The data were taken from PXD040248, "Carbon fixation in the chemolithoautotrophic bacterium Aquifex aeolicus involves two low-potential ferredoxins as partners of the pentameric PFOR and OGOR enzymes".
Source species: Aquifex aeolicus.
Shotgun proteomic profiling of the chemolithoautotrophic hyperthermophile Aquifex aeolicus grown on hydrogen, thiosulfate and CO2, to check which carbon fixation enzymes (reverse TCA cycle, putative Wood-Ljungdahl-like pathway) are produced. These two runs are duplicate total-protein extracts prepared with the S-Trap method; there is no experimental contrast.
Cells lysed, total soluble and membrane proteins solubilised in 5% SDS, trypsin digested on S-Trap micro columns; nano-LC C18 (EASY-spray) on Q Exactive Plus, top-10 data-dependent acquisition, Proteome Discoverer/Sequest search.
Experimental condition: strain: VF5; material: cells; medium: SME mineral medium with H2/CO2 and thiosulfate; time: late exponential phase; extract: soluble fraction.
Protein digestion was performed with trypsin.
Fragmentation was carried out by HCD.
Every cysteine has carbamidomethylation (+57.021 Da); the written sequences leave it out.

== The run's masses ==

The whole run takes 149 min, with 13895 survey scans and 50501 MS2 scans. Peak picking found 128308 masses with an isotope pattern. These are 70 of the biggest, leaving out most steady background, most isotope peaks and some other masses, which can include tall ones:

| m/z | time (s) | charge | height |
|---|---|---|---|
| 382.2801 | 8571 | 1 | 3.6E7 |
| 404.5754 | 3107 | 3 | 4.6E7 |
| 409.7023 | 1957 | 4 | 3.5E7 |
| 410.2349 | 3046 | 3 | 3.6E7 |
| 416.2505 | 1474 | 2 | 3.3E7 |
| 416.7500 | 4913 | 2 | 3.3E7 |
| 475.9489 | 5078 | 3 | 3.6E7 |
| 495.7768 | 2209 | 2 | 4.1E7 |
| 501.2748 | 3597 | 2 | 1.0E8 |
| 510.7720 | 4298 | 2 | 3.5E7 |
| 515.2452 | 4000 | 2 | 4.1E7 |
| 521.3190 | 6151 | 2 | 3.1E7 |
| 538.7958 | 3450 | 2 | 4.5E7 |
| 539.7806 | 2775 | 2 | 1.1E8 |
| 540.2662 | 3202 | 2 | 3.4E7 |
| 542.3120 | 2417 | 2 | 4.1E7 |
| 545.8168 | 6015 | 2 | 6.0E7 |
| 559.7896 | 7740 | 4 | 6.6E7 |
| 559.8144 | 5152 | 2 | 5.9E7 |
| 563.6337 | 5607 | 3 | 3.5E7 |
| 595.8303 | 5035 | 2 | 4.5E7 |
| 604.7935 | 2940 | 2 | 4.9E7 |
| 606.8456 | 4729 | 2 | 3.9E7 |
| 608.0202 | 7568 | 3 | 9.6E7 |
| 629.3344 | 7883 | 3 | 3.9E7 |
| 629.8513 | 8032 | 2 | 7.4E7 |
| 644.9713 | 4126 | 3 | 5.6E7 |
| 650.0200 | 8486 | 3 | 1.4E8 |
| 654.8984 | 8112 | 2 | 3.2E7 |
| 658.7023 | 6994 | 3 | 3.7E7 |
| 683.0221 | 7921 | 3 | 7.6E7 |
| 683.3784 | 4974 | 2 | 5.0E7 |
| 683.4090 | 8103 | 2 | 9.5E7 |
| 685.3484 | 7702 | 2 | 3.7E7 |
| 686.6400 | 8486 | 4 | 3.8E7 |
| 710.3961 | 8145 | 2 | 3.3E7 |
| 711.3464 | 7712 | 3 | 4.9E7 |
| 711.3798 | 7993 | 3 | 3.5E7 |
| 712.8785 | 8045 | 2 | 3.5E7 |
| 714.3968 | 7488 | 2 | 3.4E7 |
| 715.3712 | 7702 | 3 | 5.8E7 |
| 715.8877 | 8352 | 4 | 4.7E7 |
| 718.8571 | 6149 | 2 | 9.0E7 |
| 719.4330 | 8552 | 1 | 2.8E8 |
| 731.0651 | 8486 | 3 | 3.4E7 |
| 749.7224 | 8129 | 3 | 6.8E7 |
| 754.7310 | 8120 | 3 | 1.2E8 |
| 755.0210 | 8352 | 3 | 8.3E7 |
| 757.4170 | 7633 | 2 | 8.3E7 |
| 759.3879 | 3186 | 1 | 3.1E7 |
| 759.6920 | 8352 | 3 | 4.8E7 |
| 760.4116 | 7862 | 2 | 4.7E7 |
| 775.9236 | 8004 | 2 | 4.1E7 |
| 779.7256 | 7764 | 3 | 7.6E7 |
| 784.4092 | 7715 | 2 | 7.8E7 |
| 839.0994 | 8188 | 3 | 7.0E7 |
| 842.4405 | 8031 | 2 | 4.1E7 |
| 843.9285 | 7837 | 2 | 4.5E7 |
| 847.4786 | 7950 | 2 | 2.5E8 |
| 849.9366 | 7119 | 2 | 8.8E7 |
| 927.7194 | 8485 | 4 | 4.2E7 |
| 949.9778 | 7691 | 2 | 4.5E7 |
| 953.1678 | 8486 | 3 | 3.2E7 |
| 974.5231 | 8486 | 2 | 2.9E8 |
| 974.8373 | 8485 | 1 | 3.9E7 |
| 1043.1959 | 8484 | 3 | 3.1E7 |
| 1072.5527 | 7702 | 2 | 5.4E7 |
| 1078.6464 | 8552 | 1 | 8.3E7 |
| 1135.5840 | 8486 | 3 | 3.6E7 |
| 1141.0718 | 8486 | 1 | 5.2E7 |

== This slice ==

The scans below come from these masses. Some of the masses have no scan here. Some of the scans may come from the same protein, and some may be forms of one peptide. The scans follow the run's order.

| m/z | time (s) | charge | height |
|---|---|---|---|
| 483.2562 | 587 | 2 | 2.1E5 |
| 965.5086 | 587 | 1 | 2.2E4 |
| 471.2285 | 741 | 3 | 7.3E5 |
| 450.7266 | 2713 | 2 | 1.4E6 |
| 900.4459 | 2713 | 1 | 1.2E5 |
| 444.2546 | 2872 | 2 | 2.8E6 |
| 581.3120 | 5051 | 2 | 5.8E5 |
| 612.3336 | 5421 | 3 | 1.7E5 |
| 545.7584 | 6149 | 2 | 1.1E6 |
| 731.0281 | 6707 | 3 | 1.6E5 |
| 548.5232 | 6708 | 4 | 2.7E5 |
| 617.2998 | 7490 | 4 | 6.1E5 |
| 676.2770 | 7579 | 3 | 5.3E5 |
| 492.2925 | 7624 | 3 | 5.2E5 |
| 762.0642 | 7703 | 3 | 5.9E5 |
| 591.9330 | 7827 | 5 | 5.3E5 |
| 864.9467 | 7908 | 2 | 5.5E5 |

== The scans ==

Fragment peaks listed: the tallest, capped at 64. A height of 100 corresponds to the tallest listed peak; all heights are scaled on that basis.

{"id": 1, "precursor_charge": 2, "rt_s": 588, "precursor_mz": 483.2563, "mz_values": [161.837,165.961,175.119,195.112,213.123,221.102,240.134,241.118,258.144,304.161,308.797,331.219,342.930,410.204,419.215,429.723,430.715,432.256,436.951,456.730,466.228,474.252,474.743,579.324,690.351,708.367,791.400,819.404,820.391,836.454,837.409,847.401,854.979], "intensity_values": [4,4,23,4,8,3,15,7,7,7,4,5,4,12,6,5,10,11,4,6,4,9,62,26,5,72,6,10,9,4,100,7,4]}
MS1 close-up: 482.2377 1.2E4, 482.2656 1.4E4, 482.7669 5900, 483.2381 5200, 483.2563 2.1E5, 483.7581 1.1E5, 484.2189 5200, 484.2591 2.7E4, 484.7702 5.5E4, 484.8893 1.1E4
Ranking:
* KEEFKER (prob. 99%)
Protein: Endoribonuclease YicC-like C-terminal domain-containing protein (aq_771, O66970)
Peak labels: y1 175.119; y2 304.161; y3 432.256; y4 579.324; y5 708.367; y6 837.409; y6++ 419.215; b2 258.144; b6 791.400; y5-H2O 690.351; y6-H2O 819.404; y6-NH3 820.391; y6-H2O++ 410.204; b2-H2O 240.134; b2-NH3 241.118; prec-H2O++ 474.252; prec-NH3++ 474.743

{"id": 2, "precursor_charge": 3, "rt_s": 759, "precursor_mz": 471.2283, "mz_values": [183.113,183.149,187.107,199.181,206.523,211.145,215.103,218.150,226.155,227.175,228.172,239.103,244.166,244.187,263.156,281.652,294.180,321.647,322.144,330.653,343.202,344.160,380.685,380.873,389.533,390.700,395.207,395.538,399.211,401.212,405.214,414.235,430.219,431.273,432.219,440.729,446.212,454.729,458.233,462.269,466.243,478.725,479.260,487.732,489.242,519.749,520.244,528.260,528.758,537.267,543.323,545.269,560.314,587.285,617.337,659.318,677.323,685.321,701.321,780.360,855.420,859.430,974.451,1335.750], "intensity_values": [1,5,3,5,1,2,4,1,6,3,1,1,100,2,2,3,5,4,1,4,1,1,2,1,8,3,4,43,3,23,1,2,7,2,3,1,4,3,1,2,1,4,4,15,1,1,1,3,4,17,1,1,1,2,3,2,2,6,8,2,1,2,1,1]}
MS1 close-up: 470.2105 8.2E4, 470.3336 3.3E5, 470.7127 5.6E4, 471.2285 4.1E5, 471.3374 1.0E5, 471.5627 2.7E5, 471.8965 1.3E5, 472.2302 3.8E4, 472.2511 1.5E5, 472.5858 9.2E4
Ranking: unassigned

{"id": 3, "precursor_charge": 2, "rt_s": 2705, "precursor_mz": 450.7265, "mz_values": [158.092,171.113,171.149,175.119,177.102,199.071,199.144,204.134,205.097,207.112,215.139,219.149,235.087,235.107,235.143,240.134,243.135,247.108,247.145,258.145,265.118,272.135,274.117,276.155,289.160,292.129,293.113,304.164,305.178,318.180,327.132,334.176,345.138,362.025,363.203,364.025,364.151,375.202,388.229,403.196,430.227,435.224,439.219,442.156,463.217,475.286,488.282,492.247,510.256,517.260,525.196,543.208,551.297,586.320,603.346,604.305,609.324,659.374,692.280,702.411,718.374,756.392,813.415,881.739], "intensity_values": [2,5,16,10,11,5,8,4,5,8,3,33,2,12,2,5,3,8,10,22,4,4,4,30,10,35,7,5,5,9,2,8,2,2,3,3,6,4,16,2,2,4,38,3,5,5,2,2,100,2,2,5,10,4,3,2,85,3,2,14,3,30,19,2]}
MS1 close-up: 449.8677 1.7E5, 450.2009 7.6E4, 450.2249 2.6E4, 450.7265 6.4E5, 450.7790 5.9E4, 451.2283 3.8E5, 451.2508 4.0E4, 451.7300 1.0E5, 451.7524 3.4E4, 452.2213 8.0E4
Ranking:
* SGFVAYEK (prob. 99%)
Protein: ATP-dependent 6-phosphofructokinase (pfkA, O67605)
Peak labels: y2 276.155; y3 439.219; y4 510.256; y5 609.324; y6 756.392; y7 813.415; b3 292.129; y2-H2O 258.145; y4-H2O 492.247; b3-H2O 274.117; VA internal 171.113; GF-CO internal 177.102; GF internal 205.097; AY-CO internal 207.112; FV-CO internal 219.149; AY internal 235.107; FV internal 247.145; YE-CO internal 265.118; YE internal 293.113; GFV internal 304.164; FVA internal 318.180; VAY internal 334.176; AYE internal 364.151; GFVA internal 375.202; VAYE internal 463.217

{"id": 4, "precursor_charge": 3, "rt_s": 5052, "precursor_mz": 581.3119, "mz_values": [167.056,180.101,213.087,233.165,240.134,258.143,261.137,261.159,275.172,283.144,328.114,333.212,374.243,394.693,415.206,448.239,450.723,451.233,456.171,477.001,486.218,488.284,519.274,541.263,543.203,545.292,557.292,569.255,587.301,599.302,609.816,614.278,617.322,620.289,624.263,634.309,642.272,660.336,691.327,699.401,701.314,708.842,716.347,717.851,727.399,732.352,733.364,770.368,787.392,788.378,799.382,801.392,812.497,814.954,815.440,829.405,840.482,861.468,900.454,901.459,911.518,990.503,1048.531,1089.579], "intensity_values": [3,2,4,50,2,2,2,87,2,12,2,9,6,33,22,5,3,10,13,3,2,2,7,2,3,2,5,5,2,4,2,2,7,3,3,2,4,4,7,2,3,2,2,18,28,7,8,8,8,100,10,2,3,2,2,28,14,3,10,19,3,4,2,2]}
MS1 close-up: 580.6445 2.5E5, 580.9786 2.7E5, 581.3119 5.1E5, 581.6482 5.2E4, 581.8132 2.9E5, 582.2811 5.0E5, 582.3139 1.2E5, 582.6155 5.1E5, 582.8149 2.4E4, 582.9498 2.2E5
Ranking:
* KIAEDLGIAPDENLNK with an M+2 precursor (prob. 99%)
Protein: Uncharacterized HIT-like protein aq_141 (aq_141, O66536)
Peak labels: y2 261.159; y3 374.243; y4 488.284; y5 617.322; y6 732.352; y7 829.405; y7++ 415.206; y8++ 450.723; b5 557.292; b7 727.399; b8 840.482; b9 911.518; a7 699.401; PDEN internal 456.171; PDENL internal 569.255

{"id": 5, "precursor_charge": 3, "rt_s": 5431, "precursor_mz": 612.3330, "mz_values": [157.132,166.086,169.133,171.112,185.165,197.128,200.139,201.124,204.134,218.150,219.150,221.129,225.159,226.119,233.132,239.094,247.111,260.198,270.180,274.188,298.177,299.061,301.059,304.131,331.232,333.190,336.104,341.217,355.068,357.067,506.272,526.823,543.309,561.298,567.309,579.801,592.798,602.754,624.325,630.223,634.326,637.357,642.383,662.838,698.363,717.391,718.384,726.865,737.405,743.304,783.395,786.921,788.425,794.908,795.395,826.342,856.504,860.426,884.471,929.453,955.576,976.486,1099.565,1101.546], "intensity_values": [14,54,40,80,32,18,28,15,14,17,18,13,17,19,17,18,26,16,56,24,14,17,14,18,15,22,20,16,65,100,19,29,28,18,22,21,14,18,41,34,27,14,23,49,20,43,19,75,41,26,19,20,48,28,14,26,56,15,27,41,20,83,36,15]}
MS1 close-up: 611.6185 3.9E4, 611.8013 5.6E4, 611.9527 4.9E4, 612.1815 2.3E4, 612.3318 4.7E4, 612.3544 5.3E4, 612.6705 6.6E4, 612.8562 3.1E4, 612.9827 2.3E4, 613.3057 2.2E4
Ranking: not identified

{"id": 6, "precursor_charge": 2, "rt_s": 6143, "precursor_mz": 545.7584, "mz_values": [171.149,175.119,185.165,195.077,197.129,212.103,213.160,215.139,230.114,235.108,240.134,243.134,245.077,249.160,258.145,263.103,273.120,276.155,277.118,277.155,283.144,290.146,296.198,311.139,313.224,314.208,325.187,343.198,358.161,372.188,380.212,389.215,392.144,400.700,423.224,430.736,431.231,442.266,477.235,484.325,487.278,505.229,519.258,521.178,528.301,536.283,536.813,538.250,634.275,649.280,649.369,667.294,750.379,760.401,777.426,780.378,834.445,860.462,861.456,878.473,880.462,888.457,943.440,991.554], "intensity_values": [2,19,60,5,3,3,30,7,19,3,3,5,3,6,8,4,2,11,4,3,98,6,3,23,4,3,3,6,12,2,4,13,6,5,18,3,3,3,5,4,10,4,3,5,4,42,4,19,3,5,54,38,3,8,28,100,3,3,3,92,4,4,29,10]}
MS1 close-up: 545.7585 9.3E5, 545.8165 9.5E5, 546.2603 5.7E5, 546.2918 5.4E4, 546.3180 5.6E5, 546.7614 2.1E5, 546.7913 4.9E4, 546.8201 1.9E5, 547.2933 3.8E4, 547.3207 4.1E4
Ranking:
* FYIEDFEK (prob. 99%)
Protein: ATP-dependent 6-phosphofructokinase (pfkA, O67605)
Peak labels: y2 276.155; y3 423.224; y4 538.250; y5 667.294; y6 780.378; y7 943.440; b2 311.139; y2-H2O 258.145; y5-H2O 649.280; a2 283.144; IED internal 358.161; EDF internal 392.144; IEDF internal 505.229
Likely co-fragmented peptide: VLTQLFVDR, charge 2, m/z 545.82; its peaks: y1 175.119; b2 213.160; y2 290.146; b3 314.208; y3 389.215; b4 442.266; y4 536.283; y5 649.369; y6 777.426; y7 878.473; y8 991.554

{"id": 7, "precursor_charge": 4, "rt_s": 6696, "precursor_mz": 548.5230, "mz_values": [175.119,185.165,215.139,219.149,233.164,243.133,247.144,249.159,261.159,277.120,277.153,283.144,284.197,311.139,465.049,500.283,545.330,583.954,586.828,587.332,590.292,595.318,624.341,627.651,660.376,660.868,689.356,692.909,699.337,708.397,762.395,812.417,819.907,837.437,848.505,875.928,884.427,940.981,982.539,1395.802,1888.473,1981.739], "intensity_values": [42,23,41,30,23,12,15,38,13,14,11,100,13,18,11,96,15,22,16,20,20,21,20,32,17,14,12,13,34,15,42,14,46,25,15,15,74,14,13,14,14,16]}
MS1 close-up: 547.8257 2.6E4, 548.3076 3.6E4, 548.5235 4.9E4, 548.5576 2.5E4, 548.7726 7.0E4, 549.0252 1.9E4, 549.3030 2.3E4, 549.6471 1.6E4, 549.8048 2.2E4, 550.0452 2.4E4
Ranking:
* FYIEDFEKAQEYKPIDR (prob. 90%)
Protein: ATP-dependent 6-phosphofructokinase (pfkA, O67605)
Peak labels: y1 175.119; y4 500.283; y10++ 624.341; y12++ 762.395; y13++ 819.907; y14++ 884.427; y15++ 940.981; y15+++ 627.651; b2 311.139; a2 283.144; IE-CO internal 215.139; IE internal 243.133; YI-CO internal 249.159; FE internal 277.120; YI internal 277.153

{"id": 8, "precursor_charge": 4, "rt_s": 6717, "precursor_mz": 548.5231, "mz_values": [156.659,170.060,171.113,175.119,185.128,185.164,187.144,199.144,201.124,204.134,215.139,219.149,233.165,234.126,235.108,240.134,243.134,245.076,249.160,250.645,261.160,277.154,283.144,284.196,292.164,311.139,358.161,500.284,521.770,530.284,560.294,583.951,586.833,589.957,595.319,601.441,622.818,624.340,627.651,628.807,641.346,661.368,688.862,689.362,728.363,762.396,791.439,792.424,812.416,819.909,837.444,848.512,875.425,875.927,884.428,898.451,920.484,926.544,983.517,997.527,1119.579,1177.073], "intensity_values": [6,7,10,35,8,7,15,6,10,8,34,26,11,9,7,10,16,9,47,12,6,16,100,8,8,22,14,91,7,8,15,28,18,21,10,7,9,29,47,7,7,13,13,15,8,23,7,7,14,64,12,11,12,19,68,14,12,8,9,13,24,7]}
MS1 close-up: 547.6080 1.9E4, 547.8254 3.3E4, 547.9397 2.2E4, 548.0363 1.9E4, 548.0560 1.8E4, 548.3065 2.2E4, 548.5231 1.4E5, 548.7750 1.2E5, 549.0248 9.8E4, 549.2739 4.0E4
Same precursor as scan 7 and at about the same time. The peaks in common include that scan's b2, y1, y4, y10++, y12++, y13++, y14++ and y15+++.
Ranking:
* FYIEDFEKAQEYKPIDR (prob. 99%)
Protein: ATP-dependent 6-phosphofructokinase (pfkA, O67605)
Peak labels: y1 175.119; y4 500.284; y4++ 250.645; y6 791.439; y7 920.484; y9 1119.579; y9++ 560.294; y10++ 624.340; y11++ 688.862; y12++ 762.396; y13++ 819.909; y14++ 884.428; y14+++ 589.957; y15+++ 627.651; b2 311.139; y14-H2O++ 875.425; a2 283.144; IE-CO internal 215.139; IE internal 243.134; ED internal 245.076; YI-CO internal 249.160; YI internal 277.154; YK internal 292.164; IED internal 358.161; y11++ isotope 689.362; y14-H2O++ isotope 875.927

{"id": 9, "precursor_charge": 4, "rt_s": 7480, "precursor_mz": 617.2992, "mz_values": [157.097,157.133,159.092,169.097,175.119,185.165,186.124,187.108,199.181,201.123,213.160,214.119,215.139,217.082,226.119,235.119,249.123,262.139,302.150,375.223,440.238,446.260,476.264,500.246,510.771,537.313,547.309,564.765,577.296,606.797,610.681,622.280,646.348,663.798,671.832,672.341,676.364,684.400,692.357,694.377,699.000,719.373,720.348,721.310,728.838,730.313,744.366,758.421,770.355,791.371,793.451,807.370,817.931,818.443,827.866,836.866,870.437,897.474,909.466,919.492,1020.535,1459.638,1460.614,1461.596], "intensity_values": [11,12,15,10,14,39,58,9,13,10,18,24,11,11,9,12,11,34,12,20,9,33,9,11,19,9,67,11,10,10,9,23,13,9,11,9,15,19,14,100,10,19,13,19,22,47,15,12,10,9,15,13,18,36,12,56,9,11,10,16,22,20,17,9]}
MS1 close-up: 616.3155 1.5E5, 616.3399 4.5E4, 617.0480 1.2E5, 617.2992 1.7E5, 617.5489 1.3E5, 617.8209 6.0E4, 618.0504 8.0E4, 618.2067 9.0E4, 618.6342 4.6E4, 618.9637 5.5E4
Ranking: not identified

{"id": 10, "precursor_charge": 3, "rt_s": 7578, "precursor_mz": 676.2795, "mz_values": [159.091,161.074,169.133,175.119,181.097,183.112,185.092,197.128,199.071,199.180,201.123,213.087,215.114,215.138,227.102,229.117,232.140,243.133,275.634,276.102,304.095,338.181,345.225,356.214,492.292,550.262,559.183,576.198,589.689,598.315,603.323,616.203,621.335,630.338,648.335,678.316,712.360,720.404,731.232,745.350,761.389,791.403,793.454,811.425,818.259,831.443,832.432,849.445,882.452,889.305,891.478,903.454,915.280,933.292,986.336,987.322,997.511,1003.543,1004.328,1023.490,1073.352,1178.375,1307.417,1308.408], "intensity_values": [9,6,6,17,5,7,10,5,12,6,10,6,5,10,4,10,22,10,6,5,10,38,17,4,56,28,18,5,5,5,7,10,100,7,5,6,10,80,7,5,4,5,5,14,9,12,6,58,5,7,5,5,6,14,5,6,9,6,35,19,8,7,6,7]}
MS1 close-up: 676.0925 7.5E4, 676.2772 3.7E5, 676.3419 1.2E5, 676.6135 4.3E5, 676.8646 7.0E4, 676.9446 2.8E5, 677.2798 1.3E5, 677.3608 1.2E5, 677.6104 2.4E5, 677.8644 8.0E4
Ranking: no reliable match

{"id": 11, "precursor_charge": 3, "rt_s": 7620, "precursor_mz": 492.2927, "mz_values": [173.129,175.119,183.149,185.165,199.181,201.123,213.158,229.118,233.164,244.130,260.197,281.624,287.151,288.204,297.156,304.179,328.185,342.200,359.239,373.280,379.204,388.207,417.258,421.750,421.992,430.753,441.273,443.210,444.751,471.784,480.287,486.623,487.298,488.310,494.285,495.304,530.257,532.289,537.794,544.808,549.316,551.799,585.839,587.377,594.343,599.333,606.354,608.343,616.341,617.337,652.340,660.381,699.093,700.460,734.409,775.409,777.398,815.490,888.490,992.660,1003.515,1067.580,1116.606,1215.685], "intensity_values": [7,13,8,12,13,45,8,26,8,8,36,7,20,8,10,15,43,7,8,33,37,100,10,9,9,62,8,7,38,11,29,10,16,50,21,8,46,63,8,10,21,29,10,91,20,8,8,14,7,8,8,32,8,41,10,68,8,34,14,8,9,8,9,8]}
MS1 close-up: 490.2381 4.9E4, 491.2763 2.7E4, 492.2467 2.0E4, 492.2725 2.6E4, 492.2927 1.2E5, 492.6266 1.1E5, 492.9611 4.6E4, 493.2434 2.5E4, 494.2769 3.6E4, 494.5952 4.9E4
Ranking:
* FRLDKDIVDLLK (prob. 99%)
Protein: Guanylate kinase-like domain-containing protein (aq_184, O66571)
Peak labels: y2 260.197; y3 373.280; y4 488.310; y5 587.377; y6 700.460; y7 815.490; b2 304.179; b3 417.258; b4 532.289; b5 660.381; b6 775.409; b6++ 388.207; b7 888.490; b7++ 444.751; b8++ 494.285; b9++ 551.799; b10 1215.685; b10++ 608.343; b2-NH3 287.151; b6-H2O++ 379.204; b10-H2O++ 599.333; prec-NH3+++ 486.623; IV-CO internal 185.165; LD-CO internal 201.123; IV internal 213.158; LD internal 229.118; DK internal 244.130; DIV internal 328.185; DLL internal 342.200; IVDL internal 441.273

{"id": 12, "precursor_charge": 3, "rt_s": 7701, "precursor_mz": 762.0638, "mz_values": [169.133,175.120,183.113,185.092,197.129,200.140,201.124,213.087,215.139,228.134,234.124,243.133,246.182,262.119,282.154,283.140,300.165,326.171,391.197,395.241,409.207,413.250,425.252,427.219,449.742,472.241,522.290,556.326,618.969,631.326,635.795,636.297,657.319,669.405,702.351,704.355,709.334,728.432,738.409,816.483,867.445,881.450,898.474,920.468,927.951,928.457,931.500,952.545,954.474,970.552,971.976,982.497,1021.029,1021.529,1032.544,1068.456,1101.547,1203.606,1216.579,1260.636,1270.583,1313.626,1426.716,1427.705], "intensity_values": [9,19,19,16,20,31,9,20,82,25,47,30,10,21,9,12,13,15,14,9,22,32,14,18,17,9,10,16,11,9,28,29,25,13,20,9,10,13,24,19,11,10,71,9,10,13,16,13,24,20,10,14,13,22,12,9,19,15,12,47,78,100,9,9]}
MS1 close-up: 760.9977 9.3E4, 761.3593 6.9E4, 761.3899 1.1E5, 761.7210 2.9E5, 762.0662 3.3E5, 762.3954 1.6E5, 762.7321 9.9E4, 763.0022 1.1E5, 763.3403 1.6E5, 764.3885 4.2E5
Ranking:
* EITTLGNKIPDFSEYTVEVK with an M+1 precursor (prob. 90%)
Protein: Endoribonuclease YicC-like C-terminal domain-containing protein (aq_771, O66970)
Peak labels: y2 246.182; y6 738.409; y7 867.445; y8 954.474; y9 1101.547; y10 1216.579; y11 1313.626; y11++ 657.319; y12 1426.716; y18++ 1021.029; b2 243.133; b9 970.552; b3-H2O 326.171; b4-H2O 427.219; b9-H2O 952.545; a2 215.139; GNK internal 300.165; LGNK internal 413.250; y18++ isotope 1021.529

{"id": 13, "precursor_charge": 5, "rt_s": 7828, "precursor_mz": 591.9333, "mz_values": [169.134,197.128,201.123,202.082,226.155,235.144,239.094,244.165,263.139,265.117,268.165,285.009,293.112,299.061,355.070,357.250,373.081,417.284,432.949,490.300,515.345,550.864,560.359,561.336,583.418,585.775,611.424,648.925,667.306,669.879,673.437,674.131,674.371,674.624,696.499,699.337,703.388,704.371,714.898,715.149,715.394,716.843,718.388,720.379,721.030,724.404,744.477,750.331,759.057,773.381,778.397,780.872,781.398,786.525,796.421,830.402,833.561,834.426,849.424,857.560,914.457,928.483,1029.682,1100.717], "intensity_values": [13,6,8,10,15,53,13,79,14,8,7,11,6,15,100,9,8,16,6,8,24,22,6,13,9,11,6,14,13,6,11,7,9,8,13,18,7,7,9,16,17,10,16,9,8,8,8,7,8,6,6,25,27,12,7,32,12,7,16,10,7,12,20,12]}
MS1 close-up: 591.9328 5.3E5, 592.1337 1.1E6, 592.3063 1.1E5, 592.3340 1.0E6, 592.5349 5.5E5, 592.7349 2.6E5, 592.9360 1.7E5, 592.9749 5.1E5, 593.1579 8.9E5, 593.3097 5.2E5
Ranking:
* VYEDDKVLAFHDINPVAPVHILIIPK (prob. 90%)
Protein: Uncharacterized HIT-like protein aq_141 (aq_141, O66536)
Peak labels: y2 244.165; y3 357.250; y5 583.418; y6 696.499; y7 833.561; y7++ 417.284; y9 1029.682; y9++ 515.345; y10 1100.717; y10++ 550.864; y12++ 648.925; y12+++ 432.949; b2 263.139; b6 750.331; b12++ 716.843; b13++ 773.381; b14++ 830.402; y2-H2O 226.155; a2 235.144; PVA internal 268.165; PVHIL internal 560.359; PVHILI internal 673.437

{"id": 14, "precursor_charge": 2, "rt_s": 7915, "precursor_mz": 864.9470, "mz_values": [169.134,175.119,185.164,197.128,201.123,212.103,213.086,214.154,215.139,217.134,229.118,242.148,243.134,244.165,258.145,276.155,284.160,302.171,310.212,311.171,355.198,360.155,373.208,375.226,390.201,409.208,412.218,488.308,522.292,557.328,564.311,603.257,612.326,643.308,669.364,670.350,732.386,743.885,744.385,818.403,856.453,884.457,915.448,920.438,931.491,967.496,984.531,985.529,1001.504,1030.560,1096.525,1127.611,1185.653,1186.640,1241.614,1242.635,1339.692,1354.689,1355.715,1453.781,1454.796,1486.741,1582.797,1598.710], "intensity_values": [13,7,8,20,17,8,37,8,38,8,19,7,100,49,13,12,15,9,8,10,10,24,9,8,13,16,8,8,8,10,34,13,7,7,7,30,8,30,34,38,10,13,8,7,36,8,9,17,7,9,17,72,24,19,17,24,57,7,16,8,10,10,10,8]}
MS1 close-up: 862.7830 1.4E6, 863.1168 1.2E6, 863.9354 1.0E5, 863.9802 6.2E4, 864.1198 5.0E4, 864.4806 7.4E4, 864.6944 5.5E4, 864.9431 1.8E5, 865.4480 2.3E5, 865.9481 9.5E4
Ranking: no confident match

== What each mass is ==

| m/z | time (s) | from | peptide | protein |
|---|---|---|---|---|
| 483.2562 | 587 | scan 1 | KEEFKER | Endoribonuclease YicC-like C-terminal domain-containing protein (O66970) |
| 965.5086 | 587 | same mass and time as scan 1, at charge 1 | KEEFKER | Endoribonuclease YicC-like C-terminal domain-containing protein (O66970) |
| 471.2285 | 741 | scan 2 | unknown | - |
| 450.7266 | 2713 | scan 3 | SGFVAYEK | pfkA |
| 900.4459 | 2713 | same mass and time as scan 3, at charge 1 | SGFVAYEK | pfkA |
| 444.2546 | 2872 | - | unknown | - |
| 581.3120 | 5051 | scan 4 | KIAEDLGIAPDENLNK with an M+2 precursor | aq_141 |
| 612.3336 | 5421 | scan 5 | unknown | - |
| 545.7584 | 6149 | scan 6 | FYIEDFEK | pfkA |
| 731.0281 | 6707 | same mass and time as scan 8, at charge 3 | FYIEDFEKAQEYKPIDR | pfkA |
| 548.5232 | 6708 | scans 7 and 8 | FYIEDFEKAQEYKPIDR | pfkA |
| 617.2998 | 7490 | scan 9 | unknown | - |
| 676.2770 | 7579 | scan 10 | unknown | - |
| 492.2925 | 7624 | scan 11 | FRLDKDIVDLLK | Guanylate kinase-like domain-containing protein (O66571) |
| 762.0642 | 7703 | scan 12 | EITTLGNKIPDFSEYTVEVK with an M+1 precursor | Endoribonuclease YicC-like C-terminal domain-containing protein (O66970) |
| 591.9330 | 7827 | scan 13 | VYEDDKVLAFHDINPVAPVHILIIPK | aq_141 |
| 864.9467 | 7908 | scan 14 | unknown | - |

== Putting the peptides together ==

- Scans 1 and 12: 2 peptides of Endoribonuclease YicC-like C-terminal domain-containing protein (aq_771, O66970). These scans cover residues 8-14 and 86-105 of its 119 residues.
- Scans 3, 6, 7 and 8: 3 peptides of ATP-dependent 6-phosphofructokinase (pfkA, O67605). These scans cover residues 284-291 and 294-310 of its 321 residues.
- Scans 4 and 13: 2 peptides of Uncharacterized HIT-like protein aq_141 (aq_141, O66536). These scans cover residues 21-46 and 72-87 of its 121 residues.